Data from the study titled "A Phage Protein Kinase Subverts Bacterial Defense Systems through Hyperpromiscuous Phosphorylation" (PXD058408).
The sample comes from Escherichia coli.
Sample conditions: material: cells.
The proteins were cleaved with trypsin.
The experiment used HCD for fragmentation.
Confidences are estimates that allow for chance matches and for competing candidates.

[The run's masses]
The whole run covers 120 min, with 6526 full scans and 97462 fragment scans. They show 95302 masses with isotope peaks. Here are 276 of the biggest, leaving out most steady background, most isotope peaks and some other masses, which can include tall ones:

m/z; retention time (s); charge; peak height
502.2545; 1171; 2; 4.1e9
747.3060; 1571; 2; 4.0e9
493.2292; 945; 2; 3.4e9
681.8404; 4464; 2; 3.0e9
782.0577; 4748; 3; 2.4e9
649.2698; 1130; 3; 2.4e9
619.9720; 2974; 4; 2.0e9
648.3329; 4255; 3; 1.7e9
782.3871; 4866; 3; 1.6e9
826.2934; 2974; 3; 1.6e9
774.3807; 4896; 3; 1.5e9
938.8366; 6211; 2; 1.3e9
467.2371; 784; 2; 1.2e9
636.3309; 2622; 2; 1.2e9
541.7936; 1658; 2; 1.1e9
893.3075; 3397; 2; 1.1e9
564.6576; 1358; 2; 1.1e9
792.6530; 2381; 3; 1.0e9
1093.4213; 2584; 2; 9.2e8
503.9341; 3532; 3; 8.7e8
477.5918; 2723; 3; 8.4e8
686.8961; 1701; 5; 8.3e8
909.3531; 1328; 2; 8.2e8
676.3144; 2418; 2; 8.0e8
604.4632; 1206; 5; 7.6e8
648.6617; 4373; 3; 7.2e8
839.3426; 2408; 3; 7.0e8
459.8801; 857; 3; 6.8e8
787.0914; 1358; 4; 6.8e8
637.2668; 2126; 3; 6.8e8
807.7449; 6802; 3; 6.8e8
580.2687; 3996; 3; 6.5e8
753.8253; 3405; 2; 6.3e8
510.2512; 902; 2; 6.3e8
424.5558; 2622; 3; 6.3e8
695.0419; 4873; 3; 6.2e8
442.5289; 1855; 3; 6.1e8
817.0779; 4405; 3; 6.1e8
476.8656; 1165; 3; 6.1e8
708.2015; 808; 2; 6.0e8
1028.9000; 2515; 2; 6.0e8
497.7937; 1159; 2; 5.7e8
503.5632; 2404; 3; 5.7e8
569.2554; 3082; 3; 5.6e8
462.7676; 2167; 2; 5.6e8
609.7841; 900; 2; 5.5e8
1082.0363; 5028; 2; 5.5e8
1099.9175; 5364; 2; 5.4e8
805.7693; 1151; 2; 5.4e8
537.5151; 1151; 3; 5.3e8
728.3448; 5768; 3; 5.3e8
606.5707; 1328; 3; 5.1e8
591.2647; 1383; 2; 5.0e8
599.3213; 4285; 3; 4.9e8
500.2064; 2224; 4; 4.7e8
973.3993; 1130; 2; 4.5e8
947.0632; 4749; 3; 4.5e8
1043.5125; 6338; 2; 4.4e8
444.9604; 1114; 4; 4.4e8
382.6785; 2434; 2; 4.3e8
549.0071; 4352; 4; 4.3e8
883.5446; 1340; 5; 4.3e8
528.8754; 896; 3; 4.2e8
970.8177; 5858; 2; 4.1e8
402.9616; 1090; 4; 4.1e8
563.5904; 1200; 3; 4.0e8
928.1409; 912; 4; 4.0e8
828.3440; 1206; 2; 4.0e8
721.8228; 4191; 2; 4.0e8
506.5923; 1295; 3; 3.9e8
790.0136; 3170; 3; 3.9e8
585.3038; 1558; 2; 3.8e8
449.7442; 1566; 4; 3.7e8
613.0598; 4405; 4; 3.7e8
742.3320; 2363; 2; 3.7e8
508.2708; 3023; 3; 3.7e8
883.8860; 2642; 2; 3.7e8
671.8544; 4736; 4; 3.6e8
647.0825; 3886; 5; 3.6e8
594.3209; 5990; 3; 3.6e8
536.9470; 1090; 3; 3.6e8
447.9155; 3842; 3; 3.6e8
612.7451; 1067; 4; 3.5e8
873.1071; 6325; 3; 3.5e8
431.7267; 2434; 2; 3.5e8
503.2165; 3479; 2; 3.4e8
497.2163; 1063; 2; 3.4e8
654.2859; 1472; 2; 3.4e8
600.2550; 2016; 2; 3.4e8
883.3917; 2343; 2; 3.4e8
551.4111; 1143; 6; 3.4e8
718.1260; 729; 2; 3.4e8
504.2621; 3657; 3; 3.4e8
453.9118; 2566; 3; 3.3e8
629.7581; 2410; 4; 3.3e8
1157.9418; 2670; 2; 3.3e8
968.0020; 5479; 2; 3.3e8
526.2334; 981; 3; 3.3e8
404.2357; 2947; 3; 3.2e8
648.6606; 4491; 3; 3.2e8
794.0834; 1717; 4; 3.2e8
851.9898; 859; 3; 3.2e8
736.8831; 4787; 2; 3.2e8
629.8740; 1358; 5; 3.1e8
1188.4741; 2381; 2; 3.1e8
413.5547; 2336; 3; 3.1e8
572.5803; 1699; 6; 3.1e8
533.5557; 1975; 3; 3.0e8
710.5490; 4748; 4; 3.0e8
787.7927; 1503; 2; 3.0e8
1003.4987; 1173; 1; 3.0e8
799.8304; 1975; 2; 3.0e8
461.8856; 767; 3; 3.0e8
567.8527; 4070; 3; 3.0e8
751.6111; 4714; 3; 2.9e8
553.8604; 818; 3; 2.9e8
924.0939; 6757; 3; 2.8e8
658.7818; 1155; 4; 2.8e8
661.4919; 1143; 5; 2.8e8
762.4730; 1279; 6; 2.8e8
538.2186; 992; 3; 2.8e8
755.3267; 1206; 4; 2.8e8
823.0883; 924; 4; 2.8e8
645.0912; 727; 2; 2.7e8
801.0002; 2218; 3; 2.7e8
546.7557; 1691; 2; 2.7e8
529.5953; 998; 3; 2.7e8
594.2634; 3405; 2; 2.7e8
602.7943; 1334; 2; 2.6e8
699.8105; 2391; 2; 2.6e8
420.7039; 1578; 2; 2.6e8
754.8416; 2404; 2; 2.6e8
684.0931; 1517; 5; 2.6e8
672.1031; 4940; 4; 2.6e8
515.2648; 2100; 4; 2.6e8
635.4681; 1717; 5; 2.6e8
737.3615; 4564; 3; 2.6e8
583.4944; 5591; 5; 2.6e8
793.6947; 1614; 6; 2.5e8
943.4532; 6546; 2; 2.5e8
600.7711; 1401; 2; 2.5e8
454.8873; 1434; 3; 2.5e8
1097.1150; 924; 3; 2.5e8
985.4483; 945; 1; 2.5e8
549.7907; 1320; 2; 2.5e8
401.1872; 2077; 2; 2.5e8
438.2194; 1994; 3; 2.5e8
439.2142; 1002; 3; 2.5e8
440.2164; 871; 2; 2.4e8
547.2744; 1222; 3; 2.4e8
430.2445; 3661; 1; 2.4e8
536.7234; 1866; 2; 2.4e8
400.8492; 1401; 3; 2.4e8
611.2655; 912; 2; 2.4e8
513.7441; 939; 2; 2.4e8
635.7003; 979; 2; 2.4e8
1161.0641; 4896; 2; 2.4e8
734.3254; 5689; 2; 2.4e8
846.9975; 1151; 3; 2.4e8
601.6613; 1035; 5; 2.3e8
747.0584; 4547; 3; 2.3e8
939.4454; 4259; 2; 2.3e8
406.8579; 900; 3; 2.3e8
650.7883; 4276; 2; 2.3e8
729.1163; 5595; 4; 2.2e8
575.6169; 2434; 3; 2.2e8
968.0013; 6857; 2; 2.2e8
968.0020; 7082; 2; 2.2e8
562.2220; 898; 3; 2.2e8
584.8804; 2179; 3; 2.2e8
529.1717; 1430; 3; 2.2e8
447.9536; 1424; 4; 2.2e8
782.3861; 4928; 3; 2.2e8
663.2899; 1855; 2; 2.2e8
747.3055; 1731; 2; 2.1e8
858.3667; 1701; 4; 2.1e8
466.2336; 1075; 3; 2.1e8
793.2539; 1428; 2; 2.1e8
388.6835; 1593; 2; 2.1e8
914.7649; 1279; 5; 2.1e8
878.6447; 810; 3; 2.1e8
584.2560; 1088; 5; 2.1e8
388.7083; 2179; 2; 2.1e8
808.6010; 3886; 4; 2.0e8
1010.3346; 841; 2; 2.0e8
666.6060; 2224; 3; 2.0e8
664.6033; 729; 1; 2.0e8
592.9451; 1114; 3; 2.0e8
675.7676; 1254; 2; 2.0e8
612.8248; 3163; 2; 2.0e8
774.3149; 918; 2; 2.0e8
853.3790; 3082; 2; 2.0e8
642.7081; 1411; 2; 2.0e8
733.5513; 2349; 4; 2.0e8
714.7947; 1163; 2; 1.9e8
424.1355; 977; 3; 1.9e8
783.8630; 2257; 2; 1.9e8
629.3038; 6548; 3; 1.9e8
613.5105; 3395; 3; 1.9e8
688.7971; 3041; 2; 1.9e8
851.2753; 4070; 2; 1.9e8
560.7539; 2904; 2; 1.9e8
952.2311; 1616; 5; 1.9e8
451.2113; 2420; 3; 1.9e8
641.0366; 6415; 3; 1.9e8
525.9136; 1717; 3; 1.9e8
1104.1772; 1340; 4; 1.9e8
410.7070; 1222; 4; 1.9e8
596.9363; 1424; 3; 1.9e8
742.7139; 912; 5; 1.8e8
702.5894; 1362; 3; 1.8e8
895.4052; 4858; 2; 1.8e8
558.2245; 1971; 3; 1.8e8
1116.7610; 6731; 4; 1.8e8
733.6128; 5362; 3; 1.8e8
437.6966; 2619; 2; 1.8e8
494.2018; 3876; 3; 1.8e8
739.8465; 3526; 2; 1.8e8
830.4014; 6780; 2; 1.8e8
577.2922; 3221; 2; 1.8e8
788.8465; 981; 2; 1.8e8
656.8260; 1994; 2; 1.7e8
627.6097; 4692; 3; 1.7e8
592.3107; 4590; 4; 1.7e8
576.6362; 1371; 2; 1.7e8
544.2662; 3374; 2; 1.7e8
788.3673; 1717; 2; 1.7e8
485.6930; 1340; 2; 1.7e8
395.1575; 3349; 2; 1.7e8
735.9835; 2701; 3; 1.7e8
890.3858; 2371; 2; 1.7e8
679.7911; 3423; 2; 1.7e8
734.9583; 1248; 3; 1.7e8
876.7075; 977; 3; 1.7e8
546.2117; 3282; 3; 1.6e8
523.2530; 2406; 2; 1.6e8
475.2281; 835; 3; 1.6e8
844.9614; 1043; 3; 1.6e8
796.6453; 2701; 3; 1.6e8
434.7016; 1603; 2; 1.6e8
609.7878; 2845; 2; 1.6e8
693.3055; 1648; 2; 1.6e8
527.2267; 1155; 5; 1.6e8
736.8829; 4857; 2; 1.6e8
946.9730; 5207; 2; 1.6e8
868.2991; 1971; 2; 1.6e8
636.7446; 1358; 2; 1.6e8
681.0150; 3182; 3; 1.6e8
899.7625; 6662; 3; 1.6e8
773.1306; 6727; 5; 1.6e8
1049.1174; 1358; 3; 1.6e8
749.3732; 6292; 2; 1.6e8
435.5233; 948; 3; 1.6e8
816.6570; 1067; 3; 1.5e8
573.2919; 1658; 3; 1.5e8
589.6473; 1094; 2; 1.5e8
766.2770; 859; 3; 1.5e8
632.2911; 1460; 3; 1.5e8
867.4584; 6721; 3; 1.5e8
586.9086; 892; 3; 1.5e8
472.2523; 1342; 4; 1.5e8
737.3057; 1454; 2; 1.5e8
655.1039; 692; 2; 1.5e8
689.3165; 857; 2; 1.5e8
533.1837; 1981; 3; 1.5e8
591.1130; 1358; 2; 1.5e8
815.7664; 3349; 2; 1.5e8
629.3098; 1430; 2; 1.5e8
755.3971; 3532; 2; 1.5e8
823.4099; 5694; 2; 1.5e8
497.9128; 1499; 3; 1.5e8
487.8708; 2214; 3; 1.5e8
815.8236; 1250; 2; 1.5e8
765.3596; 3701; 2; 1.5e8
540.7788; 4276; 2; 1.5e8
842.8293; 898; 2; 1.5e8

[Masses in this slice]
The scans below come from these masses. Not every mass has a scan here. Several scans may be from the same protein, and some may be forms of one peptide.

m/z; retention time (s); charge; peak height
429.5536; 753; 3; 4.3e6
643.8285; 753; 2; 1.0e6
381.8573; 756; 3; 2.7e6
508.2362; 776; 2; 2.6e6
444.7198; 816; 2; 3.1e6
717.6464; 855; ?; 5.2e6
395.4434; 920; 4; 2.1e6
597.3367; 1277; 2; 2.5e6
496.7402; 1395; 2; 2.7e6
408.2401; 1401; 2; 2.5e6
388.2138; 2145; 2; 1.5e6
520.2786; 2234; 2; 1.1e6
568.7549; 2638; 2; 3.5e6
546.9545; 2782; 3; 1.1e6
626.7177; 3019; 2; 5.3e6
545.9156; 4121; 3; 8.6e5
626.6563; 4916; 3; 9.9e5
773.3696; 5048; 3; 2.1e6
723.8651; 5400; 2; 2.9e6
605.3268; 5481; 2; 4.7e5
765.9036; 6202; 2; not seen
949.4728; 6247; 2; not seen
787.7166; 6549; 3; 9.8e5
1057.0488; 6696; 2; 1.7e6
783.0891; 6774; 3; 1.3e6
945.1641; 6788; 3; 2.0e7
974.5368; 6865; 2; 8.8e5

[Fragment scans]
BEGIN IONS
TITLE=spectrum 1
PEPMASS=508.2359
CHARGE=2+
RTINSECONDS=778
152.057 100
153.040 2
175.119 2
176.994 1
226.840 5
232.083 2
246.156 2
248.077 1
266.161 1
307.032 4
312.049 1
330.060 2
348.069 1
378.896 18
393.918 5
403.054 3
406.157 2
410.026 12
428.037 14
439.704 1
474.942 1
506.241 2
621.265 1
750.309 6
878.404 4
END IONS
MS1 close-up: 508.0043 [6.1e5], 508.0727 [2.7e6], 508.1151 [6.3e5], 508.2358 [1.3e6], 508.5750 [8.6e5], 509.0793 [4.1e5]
Labelled peaks: 175.12 (y1), 246.16 (y2), 506.24 (y4), 621.27 (y5), 750.31 (y6), 878.40 (y7), 439.70 (y7 2+), 266.16 (b2)
Top hit: HKEDMEAR - 0.90
Protein: Uncharacterized protein YdcY (ydcY, P64457)

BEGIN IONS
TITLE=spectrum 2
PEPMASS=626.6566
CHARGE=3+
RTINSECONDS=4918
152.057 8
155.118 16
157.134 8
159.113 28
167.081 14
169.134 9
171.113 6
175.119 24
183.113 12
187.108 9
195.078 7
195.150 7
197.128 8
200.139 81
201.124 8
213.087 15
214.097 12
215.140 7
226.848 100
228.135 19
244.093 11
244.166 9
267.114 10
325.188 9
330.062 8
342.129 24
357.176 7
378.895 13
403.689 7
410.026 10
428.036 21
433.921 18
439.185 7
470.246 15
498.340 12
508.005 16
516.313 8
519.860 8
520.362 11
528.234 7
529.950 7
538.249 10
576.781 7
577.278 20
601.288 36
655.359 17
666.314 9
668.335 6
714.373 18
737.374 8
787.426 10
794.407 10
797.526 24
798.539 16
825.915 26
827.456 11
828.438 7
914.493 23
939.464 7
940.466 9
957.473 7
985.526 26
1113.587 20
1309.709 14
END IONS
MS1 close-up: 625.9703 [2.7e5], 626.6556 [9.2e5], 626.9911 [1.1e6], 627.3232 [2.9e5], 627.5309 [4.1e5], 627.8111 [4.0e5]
Labelled peaks: 175.12 (y1), 470.25 (y4), 601.29 (y5), 714.37 (y6), 827.46 (y7), 914.49 (y8), 985.53 (y9), 1113.59 (y10), 1309.71 (y12), 655.36 (y12 2+), 825.92 (y15 2+), 228.14 (b2), 325.19 (b3), 666.31 (b6), 200.14 (a2), 342.13 (PDE internal), 439.19 (PDEP internal), 538.25 (PDEPV internal)
Top hit: NIPDEPVQASLIMGTHR - 0.99
Protein: Phenylalanine--tRNA ligase beta subunit (pheT, P07395)

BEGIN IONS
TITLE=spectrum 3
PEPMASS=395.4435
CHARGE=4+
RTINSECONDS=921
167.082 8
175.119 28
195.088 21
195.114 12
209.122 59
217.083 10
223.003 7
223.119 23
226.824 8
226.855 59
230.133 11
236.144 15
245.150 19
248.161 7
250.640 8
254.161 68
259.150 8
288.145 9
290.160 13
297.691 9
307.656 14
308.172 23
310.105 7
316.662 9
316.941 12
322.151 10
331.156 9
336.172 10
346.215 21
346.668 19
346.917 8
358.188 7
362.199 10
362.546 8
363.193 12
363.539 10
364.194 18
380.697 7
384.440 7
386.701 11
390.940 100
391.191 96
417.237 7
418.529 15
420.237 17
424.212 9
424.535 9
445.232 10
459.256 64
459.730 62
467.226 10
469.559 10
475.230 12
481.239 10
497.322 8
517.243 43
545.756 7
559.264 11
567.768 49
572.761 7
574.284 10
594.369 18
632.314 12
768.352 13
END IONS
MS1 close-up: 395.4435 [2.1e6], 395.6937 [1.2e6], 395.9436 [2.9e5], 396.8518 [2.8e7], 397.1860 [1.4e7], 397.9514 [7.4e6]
Labelled peaks: 175.12 (y1), 467.23 (y3), 380.70 (y5 2+), 424.21 (y6 2+), 459.73 (y7 2+), 517.24 (y8 2+), 567.77 (y9 2+), 424.54 (y10 3+), 481.24 (y12 3+), 195.09 (b2), 308.17 (b3), 445.23 (b4), 223.12 (b4 2+), 331.16 (b6 2+), 290.16 (b3-H2O), 322.15 (b6-H2O 2+), 417.24 (a4), 390.94 (precursor-H2O 4+), 391.19 (precursor-NH3 4+), 217.08 (TD internal)
Top hit: HGLHTDASHRYER - 0.99
Protein: Phenylalanine--tRNA ligase beta subunit (pheT, P07395)

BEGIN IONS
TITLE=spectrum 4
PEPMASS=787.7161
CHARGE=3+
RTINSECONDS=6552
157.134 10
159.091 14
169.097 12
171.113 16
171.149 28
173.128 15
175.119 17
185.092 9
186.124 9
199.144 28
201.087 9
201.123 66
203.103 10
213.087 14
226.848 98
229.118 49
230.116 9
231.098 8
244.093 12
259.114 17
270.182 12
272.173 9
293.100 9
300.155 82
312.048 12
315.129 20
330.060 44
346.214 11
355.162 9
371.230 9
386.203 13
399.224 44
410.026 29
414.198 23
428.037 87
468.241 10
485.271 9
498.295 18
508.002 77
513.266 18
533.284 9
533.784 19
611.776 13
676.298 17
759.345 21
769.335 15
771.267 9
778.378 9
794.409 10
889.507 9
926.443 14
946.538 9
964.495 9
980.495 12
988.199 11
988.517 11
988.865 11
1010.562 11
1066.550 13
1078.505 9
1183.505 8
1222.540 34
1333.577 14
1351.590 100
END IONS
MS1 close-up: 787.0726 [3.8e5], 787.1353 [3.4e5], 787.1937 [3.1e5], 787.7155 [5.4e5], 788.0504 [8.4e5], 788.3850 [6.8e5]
Labelled peaks: 771.27 (y4), 1183.51 (y8), 1351.59 (y10), 676.30 (y10 2+), 229.12 (b2), 300.16 (b3), 399.22 (b4), 498.30 (b5), 1010.56 (b10), 1333.58 (y10-H2O), 201.12 (a2), 371.23 (a4), 270.18 (AVV internal), 315.13 (AEN internal), 355.16 (PAAD internal), 414.20 (VAEN internal)
Top hit: DIAVVVAENVPAADILSEC(gsh)K - 0.35
Protein: Phenylalanine--tRNA ligase beta subunit (pheT, P07395), if the peptide is right

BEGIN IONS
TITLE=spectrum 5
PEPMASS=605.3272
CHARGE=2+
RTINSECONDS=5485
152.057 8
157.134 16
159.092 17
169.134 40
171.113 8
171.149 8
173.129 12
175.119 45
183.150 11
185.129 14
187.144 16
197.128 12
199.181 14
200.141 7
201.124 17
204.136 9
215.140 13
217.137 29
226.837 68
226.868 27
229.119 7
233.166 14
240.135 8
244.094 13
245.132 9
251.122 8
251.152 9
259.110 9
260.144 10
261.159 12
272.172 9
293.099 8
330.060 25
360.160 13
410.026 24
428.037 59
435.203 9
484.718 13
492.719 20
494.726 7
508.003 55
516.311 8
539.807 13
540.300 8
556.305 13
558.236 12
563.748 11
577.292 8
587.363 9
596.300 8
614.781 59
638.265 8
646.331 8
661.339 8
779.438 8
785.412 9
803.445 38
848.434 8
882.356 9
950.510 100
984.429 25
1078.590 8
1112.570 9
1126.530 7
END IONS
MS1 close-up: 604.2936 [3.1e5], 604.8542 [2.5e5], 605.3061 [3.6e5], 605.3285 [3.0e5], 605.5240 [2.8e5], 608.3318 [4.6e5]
Labelled peaks: 175.12 (y1), 587.36 (y4), 803.45 (y6), 950.51 (y7), 1078.59 (y8), 539.81 (y8 2+), 260.14 (b2), 159.09 (immonium W)
Top hit: MKFSELWLR - 0.99
Protein: Phenylalanine--tRNA ligase beta subunit (pheT, P07395)

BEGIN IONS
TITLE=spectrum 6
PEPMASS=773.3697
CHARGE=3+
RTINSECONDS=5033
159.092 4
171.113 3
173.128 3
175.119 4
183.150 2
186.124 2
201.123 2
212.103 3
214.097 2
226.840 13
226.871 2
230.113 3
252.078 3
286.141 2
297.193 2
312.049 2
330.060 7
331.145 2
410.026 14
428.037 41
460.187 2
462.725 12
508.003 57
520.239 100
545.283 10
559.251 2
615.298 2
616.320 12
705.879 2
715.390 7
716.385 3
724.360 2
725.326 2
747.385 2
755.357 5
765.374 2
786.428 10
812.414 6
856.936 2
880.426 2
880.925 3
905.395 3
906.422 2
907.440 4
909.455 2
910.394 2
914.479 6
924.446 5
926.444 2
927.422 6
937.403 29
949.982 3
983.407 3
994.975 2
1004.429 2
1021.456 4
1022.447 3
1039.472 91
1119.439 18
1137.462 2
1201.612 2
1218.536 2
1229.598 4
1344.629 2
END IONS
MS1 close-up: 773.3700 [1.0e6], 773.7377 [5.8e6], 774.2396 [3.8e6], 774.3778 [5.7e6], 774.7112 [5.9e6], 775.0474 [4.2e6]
Labelled peaks: 175.12 (y1), 545.28 (y4), 616.32 (y5), 715.39 (y6), 786.43 (y7), 914.48 (y8), 1229.60 (y10), 615.30 (y10 2+), 1344.63 (y11), 765.37 (y13 2+), 880.43 (y15 2+), 171.11 (b2), 331.15 (b3), 460.19 (b4), 559.25 (b5), 1218.54 (b11), 927.42 (b17-NH3 2+), 159.09 (immonium W), 880.93 (y15 2+ isotope)
Top hit: LGC(cam)EVTEGKDEWQAVAPSWR - 0.90
Protein: Phenylalanine--tRNA ligase beta subunit (pheT, P07395)

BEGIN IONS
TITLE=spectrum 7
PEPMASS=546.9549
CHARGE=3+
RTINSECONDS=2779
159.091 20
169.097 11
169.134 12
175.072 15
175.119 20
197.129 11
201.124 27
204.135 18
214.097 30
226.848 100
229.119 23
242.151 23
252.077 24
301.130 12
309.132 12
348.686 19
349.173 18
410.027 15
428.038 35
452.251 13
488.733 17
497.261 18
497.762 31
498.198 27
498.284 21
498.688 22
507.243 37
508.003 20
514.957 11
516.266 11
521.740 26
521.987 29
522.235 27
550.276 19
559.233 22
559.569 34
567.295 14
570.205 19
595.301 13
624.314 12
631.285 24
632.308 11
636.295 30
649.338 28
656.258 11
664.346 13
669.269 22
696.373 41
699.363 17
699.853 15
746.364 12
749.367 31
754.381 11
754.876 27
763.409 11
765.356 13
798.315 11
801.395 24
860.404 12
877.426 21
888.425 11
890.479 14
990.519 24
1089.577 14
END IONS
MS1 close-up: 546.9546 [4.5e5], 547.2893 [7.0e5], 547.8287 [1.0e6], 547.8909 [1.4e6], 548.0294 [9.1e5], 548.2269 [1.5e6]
Labelled peaks: 349.17 (y3), 507.24 (y5), 636.30 (y6), 749.37 (y7), 877.43 (y8), 990.52 (y9), 1089.58 (y10), 699.36 (y13 2+), 242.15 (b2), 550.28 (b5), 649.34 (b6), 890.48 (b8), 860.40 (y8-NH3), 754.38 (y14-H2O 2+), 754.88 (y14-NH3 2+), 632.31 (b6-NH3), 309.13 (NGH internal)
Top hit: LQNGHVLQLESASDK - 0.99

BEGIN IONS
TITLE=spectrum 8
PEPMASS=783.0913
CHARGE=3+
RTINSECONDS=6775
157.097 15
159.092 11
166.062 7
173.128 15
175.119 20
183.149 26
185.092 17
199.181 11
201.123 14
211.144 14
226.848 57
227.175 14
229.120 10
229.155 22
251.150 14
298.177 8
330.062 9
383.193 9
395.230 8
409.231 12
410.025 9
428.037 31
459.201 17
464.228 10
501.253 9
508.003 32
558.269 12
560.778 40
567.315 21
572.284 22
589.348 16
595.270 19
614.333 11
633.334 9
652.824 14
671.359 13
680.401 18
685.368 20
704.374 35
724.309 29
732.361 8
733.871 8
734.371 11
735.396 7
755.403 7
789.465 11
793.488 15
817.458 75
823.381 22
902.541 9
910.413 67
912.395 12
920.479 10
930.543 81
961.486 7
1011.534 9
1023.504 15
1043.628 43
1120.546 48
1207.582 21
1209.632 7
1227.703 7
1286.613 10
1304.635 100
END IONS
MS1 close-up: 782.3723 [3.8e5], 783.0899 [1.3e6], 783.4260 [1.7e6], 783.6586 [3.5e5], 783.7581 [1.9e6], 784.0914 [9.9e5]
Labelled peaks: 175.12 (y1), 464.23 (y4), 595.27 (y5), 724.31 (y6), 823.38 (y7), 910.41 (y8), 1023.50 (y9), 1120.55 (y10), 560.78 (y10 2+), 1207.58 (y11), 1304.64 (y12), 652.82 (y12 2+), 251.15 (b2), 633.33 (b6), 704.37 (b7), 817.46 (b8), 409.23 (b8 2+), 930.54 (b9), 1043.63 (b10), 1227.70 (b12), 1286.61 (y12-H2O), 789.47 (a8), 902.54 (a9), 157.10 (GV internal), 173.13 (IS-CO internal), 183.15 (LP-CO internal), 185.09 (PS internal), 199.18 (LL-CO internal), 201.12 (IS internal), 211.14 (LP internal), 227.18 (LL internal), 229.12 (VE internal), 298.18 (LPS internal), 383.19 (PGVE internal), 395.23 (LPSP internal), 567.32 (PGVEAL internal)
Top hit: IHPGVEALLLPSPISVEMSAMR - 0.99
Protein: Phenylalanine--tRNA ligase beta subunit (pheT, P07395)

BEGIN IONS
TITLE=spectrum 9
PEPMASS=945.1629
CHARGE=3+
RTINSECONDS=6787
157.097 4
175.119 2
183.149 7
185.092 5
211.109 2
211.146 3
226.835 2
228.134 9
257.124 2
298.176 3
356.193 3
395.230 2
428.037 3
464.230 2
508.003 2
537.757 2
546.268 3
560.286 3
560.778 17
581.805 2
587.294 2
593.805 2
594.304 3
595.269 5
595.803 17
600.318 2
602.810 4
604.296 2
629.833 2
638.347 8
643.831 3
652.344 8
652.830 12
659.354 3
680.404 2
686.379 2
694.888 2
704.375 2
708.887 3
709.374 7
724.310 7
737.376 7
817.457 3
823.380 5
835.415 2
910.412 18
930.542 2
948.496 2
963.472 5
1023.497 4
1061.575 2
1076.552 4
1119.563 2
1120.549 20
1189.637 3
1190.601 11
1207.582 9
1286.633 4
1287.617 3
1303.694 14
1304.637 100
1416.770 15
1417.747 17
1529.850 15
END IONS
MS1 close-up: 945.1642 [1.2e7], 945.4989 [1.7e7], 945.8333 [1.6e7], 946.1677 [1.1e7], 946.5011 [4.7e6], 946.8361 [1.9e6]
Compared with scan 8, the neutral mass is about 486.21 Da heavier. The peaks in common include scan 8's y6, y7, y8, y9, y10, y10 2+, y11 and y12. Shifted by that mass, divided by the ion's charge: scan 8's b2 to 737.38 (b6 here), b6 to 1119.56 (b10 here), b7 to 1190.60 (b11 here), b8 to 1303.69 (b12 here), b8 2+ to 652.34 (b12 2+ here).
Labelled peaks: 175.12 (y1), 464.23 (y4), 595.27 (y5), 724.31 (y6), 823.38 (y7), 910.41 (y8), 1023.50 (y9), 1120.55 (y10), 560.78 (y10 2+), 1207.58 (y11), 604.30 (y11 2+), 1304.64 (y12), 228.13 (b2), 356.19 (b3), 600.32 (b5), 737.38 (b6), 1119.56 (b10), 560.29 (b10 2+), 1190.60 (b11), 595.80 (b11 2+), 1303.69 (b12), 652.34 (b12 2+), 1416.77 (b13), 708.89 (b13 2+), 1529.85 (b14), 1287.62 (y12-NH3), 211.11 (b2-NH3), 587.29 (b11-NH3 2+), 643.83 (b12-NH3 2+), 157.10 (GV internal), 183.15 (LP-CO internal), 185.09 (PS internal), 211.15 (LP internal), 257.12 (QQ internal), 298.18 (LPS internal), 395.23 (LPSP internal)
Top hit: VQQMIHPGVEALLLPSPISVEMSAMR - 0.99
Protein: Phenylalanine--tRNA ligase beta subunit (pheT, P07395)

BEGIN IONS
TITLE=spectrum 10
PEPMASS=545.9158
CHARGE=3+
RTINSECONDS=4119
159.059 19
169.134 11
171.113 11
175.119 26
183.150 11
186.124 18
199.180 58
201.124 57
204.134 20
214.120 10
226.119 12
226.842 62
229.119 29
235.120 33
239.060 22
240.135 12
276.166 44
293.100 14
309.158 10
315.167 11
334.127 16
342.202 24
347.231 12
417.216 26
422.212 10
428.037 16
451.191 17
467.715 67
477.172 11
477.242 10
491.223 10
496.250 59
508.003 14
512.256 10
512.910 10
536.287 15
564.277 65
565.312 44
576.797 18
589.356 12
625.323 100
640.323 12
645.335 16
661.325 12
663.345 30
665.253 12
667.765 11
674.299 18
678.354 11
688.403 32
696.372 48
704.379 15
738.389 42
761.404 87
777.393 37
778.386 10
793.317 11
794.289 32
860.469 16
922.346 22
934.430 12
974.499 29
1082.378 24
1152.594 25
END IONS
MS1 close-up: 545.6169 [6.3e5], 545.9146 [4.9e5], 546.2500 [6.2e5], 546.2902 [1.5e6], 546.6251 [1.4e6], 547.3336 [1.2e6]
Labelled peaks: 175.12 (y1), 794.29 (y4), 922.35 (y6), 1082.38 (y7), 342.20 (b3), 696.37 (b6-H2O), 199.18 (a2)
Top hit: LLDIVC(cam)GAPNC(gsh)R - 0.35
Protein: Phenylalanine--tRNA ligase beta subunit (pheT, P07395), if the peptide is right

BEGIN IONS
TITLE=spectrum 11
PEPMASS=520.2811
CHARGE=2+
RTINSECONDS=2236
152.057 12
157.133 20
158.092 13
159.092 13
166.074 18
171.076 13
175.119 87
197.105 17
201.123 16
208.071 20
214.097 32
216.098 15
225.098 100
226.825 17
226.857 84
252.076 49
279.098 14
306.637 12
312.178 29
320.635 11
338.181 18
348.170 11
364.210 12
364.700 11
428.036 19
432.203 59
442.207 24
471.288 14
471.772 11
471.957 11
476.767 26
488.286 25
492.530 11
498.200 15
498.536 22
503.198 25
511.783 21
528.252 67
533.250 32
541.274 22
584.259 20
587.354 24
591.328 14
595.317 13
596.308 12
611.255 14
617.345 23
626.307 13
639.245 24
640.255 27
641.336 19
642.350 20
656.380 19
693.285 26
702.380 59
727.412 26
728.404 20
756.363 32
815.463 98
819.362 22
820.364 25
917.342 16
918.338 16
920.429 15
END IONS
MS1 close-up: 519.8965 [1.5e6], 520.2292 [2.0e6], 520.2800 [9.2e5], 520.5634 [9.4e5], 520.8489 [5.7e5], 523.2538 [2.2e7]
Labelled peaks: 175.12 (y1), 587.35 (y5), 702.38 (y6), 815.46 (y7), 476.77 (y8 2+), 225.10 (b2), 338.18 (b3), 158.09 (y1-NH3), 197.11 (a2)
Top hit: SHLDEVIAR - 0.99
Protein: Uncharacterized protein YdcY (ydcY, P64457)

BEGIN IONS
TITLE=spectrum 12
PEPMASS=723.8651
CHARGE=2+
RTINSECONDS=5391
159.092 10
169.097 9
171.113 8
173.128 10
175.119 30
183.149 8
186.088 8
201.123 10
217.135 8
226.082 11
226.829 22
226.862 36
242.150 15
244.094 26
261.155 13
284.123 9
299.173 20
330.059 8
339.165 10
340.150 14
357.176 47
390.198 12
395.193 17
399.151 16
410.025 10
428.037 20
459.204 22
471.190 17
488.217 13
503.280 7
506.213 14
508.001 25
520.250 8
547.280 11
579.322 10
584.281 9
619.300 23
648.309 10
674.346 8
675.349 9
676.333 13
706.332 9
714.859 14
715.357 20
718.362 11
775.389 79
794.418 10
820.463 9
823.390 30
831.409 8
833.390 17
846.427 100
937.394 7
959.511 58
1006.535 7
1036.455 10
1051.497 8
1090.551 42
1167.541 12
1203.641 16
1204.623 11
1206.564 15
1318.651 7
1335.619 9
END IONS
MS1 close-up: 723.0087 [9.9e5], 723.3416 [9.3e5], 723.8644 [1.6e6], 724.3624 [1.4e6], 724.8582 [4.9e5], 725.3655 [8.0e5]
Labelled peaks: 175.12 (y1), 506.21 (y4), 619.30 (y5), 718.36 (y6), 775.39 (y7), 846.43 (y8), 959.51 (y9), 1090.55 (y10), 1203.64 (y11), 1318.65 (y12), 244.09 (b2), 357.18 (b3), 488.22 (b4), 226.08 (b2-H2O), 339.17 (b3-H2O), 340.15 (b3-NH3), 471.19 (b4-NH3), 584.28 (b5-NH3), 714.86 (precursor-H2O 2+), 715.36 (precursor-NH3 2+), 242.15 (LAG internal)
Top hit: QDLMLAGVIC(cam)GNR - 0.99
Protein: Phenylalanine--tRNA ligase beta subunit (pheT, P07395)

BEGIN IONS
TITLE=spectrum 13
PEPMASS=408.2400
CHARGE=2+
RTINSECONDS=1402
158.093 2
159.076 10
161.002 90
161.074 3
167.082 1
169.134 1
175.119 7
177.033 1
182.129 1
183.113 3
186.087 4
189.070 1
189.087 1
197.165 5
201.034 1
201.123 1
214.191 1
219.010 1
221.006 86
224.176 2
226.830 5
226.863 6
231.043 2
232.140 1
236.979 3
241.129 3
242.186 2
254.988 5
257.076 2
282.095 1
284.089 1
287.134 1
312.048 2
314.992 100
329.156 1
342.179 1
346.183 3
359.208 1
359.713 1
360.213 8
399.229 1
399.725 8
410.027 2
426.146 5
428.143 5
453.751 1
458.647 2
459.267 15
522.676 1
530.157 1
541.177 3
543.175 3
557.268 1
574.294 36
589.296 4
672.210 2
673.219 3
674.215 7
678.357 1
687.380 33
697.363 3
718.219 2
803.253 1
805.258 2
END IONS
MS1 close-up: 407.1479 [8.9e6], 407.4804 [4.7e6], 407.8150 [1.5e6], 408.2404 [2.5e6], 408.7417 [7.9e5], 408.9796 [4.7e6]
Labelled peaks: 175.12 (y1), 232.14 (y2), 346.18 (y3), 459.27 (y4), 574.29 (y5), 687.38 (y6), 242.19 (b2), 158.09 (y1-NH3), 329.16 (y3-NH3), 557.27 (y5-NH3), 224.18 (b2-H2O), 214.19 (a2), 399.73 (precursor-NH3 2+)
Top hit: KLDLNGR - 0.99
Protein: Phenylalanine--tRNA ligase beta subunit (pheT, P07395)

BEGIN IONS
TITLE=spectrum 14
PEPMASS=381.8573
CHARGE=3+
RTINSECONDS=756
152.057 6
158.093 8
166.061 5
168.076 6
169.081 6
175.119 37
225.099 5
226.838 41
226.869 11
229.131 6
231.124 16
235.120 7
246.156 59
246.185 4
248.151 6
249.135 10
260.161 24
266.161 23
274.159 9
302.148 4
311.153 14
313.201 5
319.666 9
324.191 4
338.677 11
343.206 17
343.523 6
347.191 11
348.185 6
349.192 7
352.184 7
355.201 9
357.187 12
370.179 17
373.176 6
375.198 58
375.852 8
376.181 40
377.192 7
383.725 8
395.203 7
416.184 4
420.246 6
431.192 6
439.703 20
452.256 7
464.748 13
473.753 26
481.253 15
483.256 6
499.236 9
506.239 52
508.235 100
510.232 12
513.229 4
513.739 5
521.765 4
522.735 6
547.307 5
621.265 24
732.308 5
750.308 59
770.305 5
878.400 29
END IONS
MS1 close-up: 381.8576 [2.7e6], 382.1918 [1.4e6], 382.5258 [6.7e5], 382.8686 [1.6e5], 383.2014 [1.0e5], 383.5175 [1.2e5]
Compared with scan 1, the neutral mass is about 128.09 Da heavier. The peaks in common include that scan's y1, y2, y4, y5, y6, y7 and y7 2+.
Labelled peaks: 175.12 (y1), 246.16 (y2), 375.20 (y3), 506.24 (y4), 621.27 (y5), 750.31 (y6), 878.40 (y7), 439.70 (y7 2+), 508.24 (y8 2+), 266.16 (b2), 319.67 (b5 2+), 158.09 (y1-NH3), 229.13 (y2-NH3), 357.19 (y3-H2O), 431.19 (y7-NH3 2+), 248.15 (b2-H2O), 249.14 (b2-NH3), 311.15 (b5-NH3 2+), 375.85 (precursor-H2O 3+), 376.18 (precursor-NH3 3+), 377.19 (HKE-H2O internal), 395.20 (HKE internal), 510.23 (HKED internal)
Top hit: KHKEDMEAR - 0.99
Protein: Uncharacterized protein YdcY (ydcY, P64457)

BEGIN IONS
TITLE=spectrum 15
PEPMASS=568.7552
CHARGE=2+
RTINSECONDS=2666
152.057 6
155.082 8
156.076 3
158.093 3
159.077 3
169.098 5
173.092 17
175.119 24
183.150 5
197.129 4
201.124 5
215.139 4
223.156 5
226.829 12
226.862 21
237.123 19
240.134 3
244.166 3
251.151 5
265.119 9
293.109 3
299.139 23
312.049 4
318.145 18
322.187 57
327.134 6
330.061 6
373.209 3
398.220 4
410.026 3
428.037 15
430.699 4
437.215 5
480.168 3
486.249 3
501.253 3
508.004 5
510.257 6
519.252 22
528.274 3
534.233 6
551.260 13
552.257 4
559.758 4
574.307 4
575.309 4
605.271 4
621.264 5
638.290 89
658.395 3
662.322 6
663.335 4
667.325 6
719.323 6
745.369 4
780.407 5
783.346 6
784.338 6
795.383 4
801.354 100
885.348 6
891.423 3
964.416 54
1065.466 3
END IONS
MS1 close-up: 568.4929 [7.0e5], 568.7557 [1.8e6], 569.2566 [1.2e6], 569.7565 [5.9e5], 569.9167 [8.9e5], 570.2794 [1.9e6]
Labelled peaks: 175.12 (y1), 322.19 (y2), 437.22 (y3), 551.26 (y4), 638.29 (y5), 801.35 (y6), 964.42 (y7), 1065.47 (y8), 173.09 (b2), 158.09 (y1-NH3), 534.23 (y4-NH3), 621.26 (y5-NH3), 783.35 (y6-H2O), 155.08 (b2-H2O), 318.15 (b3-H2O), 237.12 (TY-CO internal), 265.12 (TY internal), 299.14 (YY-CO internal), 327.13 (YY internal)
Top hit: ATYYSNDFR - 0.99
Protein: Elongation factor P (efp, P0A6N6)

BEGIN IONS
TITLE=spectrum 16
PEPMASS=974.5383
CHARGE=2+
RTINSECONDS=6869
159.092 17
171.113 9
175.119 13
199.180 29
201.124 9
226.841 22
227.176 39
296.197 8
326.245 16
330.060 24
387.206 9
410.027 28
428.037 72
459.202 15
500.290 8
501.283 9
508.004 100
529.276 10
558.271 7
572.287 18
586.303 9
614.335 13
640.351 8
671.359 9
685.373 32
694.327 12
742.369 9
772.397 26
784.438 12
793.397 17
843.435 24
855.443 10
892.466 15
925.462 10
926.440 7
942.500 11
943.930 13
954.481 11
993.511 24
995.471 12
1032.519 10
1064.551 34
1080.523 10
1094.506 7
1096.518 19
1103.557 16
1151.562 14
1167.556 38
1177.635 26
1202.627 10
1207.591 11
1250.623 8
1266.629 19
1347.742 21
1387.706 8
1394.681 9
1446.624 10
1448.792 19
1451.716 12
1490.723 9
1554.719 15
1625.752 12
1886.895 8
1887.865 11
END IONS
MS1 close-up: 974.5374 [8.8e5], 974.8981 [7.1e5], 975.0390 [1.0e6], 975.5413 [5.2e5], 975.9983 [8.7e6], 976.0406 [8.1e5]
Labelled peaks: 175.12 (y1), 694.33 (y5), 793.40 (y6), 892.47 (y7), 993.51 (y8), 1064.55 (y9), 1177.64 (y10), 1347.74 (y12), 1448.79 (y13), 201.12 (b2), 500.29 (b4), 296.20 (b3-H2O), 640.35 (b6-H2O), 387.21 (SLW internal), 159.09 (immonium W)
Top hit: LSLWTGLLATVVYNQNR - 0.99
Protein: Phenylalanine--tRNA ligase beta subunit (pheT, P07395)

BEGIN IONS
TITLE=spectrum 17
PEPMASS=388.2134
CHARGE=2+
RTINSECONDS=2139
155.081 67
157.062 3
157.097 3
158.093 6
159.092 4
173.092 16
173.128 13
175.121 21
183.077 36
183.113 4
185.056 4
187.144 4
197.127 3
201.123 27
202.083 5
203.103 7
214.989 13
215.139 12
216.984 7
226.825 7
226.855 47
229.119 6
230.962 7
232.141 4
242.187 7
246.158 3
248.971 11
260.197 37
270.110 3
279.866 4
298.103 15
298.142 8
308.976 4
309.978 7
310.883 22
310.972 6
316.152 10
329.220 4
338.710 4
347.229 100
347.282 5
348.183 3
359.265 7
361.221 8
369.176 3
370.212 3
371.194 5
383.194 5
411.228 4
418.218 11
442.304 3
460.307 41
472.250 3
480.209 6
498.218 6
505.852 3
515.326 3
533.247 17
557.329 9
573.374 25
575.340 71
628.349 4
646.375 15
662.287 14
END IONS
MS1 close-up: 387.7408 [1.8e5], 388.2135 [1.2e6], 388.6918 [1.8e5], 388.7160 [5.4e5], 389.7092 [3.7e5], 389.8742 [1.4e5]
Labelled peaks: 260.20 (y2), 347.23 (y3), 460.31 (y4), 575.34 (y5), 646.38 (y6), 242.19 (y2-H2O), 329.22 (y3-H2O), 442.30 (y4-H2O), 557.33 (y5-H2O), 183.08 (b2-H2O), 298.10 (b3-H2O), 498.22 (b5-H2O), 173.09 (a2), 173.13 (LS-CO internal), 183.11 (LS-H2O internal), 201.12 (LS internal), 229.12 (DL internal), 298.14 (DLS-H2O internal), 316.15 (DLS internal)
Top hit: EADLSLK - 0.99
Protein: Phenylalanine--tRNA ligase beta subunit (pheT, P07395)

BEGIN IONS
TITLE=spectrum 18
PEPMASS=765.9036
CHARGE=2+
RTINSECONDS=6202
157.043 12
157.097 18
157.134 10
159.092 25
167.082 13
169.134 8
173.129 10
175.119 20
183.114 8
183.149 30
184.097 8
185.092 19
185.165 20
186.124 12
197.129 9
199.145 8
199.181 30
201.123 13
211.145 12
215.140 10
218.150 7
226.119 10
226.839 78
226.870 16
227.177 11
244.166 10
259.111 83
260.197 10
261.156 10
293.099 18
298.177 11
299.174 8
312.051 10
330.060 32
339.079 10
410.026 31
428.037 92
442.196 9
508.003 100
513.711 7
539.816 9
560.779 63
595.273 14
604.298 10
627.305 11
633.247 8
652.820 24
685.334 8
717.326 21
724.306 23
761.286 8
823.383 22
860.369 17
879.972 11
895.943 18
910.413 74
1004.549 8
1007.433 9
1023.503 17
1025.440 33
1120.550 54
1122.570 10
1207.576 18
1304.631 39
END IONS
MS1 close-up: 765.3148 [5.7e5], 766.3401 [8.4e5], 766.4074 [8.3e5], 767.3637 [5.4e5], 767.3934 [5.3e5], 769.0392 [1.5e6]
Compared with scan 8, the neutral mass is about 816.46 Da lighter. Shared peaks include scan 8's y7, y8, y9, y10, y10 2+, y11, y12 and y12 2+.
Labelled peaks: 175.12 (y1), 595.27 (y5), 724.31 (y6), 823.38 (y7), 910.41 (y8), 1023.50 (y9), 1120.55 (y10), 560.78 (y10 2+), 1207.58 (y11), 604.30 (y11 2+), 1304.63 (y12), 652.82 (y12 2+), 227.18 (b2), 199.18 (a2), 298.18 (LPS internal)
Top hit: LLPSPISVEMSAMR - 0.99
Protein: Phenylalanine--tRNA ligase beta subunit (pheT, P07395)

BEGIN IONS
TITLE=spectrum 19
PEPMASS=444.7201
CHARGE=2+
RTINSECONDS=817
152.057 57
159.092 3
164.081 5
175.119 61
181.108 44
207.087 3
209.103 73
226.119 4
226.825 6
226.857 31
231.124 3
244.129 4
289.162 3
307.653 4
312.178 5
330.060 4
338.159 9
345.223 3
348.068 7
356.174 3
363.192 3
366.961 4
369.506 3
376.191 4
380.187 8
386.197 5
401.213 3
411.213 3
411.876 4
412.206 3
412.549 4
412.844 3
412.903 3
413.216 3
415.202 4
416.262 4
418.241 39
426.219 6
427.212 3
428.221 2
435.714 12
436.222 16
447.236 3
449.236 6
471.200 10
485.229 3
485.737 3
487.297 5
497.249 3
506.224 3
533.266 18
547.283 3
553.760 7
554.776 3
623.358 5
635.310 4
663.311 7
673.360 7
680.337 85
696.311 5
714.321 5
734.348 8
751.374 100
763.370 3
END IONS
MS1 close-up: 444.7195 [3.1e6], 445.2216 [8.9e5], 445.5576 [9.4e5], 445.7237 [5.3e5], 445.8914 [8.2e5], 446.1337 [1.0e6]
Labelled peaks: 175.12 (y1), 418.24 (y3), 533.27 (y4), 680.34 (y5), 751.37 (y6), 376.19 (y6 2+), 209.10 (b2), 356.17 (b3), 471.20 (b4), 714.32 (b6), 401.21 (y3-NH3), 663.31 (y5-NH3), 734.35 (y6-NH3), 338.16 (b3-H2O), 696.31 (b6-H2O), 181.11 (a2), 435.71 (precursor-H2O 2+), 244.13 (DK internal), 506.22 (FDKD internal)
Top hit: HAFDKDR - 0.98
Protein: Phenylalanine--tRNA ligase beta subunit (pheT, P07395)

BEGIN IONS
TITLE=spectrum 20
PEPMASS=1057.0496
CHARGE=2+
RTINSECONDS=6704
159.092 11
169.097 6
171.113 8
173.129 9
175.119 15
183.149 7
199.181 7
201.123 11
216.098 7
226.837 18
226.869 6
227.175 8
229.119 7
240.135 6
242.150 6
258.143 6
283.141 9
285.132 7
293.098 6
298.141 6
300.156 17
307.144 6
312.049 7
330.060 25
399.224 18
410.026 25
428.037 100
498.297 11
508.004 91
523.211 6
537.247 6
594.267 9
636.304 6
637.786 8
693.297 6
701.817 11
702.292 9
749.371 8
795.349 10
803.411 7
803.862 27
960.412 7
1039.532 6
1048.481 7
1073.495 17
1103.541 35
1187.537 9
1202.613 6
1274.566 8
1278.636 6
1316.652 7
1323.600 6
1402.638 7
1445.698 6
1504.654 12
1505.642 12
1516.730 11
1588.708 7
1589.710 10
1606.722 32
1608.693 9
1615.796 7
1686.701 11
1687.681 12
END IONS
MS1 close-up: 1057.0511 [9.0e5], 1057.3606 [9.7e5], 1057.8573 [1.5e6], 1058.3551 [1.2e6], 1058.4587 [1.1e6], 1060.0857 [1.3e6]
Labelled peaks: 307.14 (y2), 636.30 (y5), 1103.54 (y10), 1202.61 (y11), 1316.65 (y12), 1445.70 (y13), 1516.73 (y14), 1615.80 (y15), 229.12 (b2), 300.16 (b3), 399.22 (b4), 498.30 (b5), 201.12 (a2)
Top hit: DIAVVVAENVPAADILSEC(cam)K - 0.99
Protein: Phenylalanine--tRNA ligase beta subunit (pheT, P07395)

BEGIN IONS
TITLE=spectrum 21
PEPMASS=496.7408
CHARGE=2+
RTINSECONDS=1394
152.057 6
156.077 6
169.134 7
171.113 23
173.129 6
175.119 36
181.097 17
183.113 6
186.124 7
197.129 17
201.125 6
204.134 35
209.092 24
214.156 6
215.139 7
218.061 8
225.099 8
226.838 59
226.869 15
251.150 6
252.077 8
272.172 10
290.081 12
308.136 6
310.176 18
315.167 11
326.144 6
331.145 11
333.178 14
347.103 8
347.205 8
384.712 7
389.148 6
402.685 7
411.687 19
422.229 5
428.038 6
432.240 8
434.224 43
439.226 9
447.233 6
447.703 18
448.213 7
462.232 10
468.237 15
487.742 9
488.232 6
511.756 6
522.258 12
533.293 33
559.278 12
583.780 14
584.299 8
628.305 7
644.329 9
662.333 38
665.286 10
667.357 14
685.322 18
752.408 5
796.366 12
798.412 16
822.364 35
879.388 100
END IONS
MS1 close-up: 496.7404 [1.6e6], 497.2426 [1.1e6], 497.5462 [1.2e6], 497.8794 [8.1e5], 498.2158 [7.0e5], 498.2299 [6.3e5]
Labelled peaks: 204.13 (y2), 333.18 (y3), 434.22 (y4), 533.29 (y5), 662.33 (y6), 822.36 (y7), 411.69 (y7 2+), 879.39 (y8), 171.11 (b2), 331.15 (b3), 186.12 (y2-H2O), 315.17 (y3-H2O), 644.33 (y6-H2O), 402.69 (y7-H2O 2+), 173.13 (VT-CO internal), 183.11 (VT-H2O internal), 201.13 (VT internal), 218.06 (GC(cam) internal), 290.08 (C(cam)E internal), 347.10 (GC(cam)E internal), 389.15 (C(cam)EV internal)
Top hit: LGC(cam)EVTEGK - 0.99
Protein: Phenylalanine--tRNA ligase beta subunit (pheT, P07395)

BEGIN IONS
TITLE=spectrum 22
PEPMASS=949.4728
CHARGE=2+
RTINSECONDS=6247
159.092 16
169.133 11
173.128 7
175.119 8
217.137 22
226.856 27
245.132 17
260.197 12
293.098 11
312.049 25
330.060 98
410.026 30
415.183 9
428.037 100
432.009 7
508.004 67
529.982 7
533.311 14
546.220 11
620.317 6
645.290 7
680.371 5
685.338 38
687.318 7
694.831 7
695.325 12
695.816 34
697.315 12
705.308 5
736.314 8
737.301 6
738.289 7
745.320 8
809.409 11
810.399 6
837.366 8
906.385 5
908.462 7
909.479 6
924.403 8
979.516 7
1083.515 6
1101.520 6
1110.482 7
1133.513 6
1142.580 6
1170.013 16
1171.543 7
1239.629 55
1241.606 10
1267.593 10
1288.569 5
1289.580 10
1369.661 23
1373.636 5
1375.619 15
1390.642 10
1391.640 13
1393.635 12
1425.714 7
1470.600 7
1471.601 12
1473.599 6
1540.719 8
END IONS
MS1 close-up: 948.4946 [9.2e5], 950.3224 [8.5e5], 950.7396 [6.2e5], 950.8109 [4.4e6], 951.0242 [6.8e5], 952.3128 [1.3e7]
Labelled peaks: 680.37 (y6), 809.41 (y7), 908.46 (y8), 979.52 (y9), 1142.58 (y10), 1239.63 (y11), 620.32 (y11 2+), 1425.71 (y13), 1540.72 (y14), 245.13 (b2), 217.14 (a2)
Top hit: IMLDGEPYAVEASEFVK - 0.99
Protein: Elongation factor P (efp, P0A6N6)

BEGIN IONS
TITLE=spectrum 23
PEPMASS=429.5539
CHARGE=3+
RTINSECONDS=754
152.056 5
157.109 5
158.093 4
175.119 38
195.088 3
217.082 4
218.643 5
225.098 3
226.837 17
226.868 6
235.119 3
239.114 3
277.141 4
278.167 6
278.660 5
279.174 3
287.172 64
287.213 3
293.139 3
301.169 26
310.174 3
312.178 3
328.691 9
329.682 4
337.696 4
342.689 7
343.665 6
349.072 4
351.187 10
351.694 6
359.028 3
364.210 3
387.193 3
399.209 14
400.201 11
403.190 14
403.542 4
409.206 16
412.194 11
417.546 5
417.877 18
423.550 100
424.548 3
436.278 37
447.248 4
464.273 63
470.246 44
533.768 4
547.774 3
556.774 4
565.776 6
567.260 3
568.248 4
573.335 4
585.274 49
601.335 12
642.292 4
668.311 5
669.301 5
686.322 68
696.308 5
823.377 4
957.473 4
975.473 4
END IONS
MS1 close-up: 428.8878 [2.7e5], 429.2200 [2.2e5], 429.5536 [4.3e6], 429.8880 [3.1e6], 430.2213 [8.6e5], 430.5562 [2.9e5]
Labelled peaks: 175.12 (y1), 312.18 (y2), 399.21 (y3), 470.25 (y4), 585.27 (y5), 293.14 (y5 2+), 686.32 (y6), 343.67 (y6 2+), 823.38 (y7), 412.19 (y7 2+), 565.78 (y10 2+), 351.19 (b3), 464.27 (b4), 601.34 (b5), 301.17 (b5 2+), 351.69 (b6 2+), 409.21 (b7 2+), 975.47 (b9), 556.77 (b10 2+), 157.11 (y1-H2O), 158.09 (y1-NH3), 567.26 (y5-H2O), 568.25 (y5-NH3), 668.31 (y6-H2O), 669.30 (y6-NH3), 403.19 (y7-H2O 2+), 277.14 (b2-NH3), 447.25 (b4-NH3), 342.69 (b6-H2O 2+), 400.20 (b7-H2O 2+), 957.47 (b9-H2O), 436.28 (a4), 573.34 (a5), 423.55 (precursor-H2O 3+), 195.09 (HG internal), 217.08 (TD internal), 225.10 (SH internal), 239.11 (HT internal)
Top hit: RHGLHTDASHR - 0.99
Protein: Phenylalanine--tRNA ligase beta subunit (pheT, P07395)

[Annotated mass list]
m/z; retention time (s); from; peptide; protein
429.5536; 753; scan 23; RHGLHTDASHR; pheT
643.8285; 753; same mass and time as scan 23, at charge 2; RHGLHTDASHR; pheT
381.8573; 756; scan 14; KHKEDMEAR; ydcY
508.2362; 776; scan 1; HKEDMEAR; ydcY
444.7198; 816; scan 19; HAFDKDR; pheT
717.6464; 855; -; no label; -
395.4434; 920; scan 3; HGLHTDASHRYER; pheT
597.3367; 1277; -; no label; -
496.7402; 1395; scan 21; LGC(cam)EVTEGK; pheT
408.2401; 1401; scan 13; KLDLNGR; pheT
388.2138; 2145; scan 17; EADLSLK; pheT
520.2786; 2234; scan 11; SHLDEVIAR; ydcY
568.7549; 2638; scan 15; ATYYSNDFR; efp
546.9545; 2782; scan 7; LQNGHVLQLESASDK; -
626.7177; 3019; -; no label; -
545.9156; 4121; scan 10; LLDIVC(cam)GAPNC(gsh)R (only a guess); pheT, if the peptide is right
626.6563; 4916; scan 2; NIPDEPVQASLIMGTHR; pheT
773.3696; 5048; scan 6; LGC(cam)EVTEGKDEWQAVAPSWR; pheT
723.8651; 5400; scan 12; QDLMLAGVIC(cam)GNR; pheT
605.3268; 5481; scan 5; MKFSELWLR; pheT
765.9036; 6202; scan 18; LLPSPISVEMSAMR; pheT
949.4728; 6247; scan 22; IMLDGEPYAVEASEFVK; efp
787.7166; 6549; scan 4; DIAVVVAENVPAADILSEC(gsh)K (only a guess); pheT, if the peptide is right
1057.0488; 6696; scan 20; DIAVVVAENVPAADILSEC(cam)K; pheT
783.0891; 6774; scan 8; IHPGVEALLLPSPISVEMSAMR; pheT
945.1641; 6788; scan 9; VQQMIHPGVEALLLPSPISVEMSAMR; pheT
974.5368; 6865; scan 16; LSLWTGLLATVVYNQNR; pheT

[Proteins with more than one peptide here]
- Scans 1, 11 and 14: 3 peptides of Uncharacterized protein YdcY (ydcY, P64457). These scans cover residues 2-10 and 58-66 of its 77 residues.
- Scans 2, 3, 5, 6, 8, 9, 12, 13, 16, 17, 18, 19, 20, 21 and 23: 15 peptides of Phenylalanine--tRNA ligase beta subunit (pheT, P07395). These scans cover residues 1-9, 265-271, 349-362, 433-452, 473-496, 520-562, 588-600, 672-678 and 709-728 of its 795 residues. Scans 4 and 10 may belong here too.
- Scans 15 and 22: 2 peptides of Elongation factor P (efp, P0A6N6). These scans cover residues 2-10 and 15-31 of its 188 residues.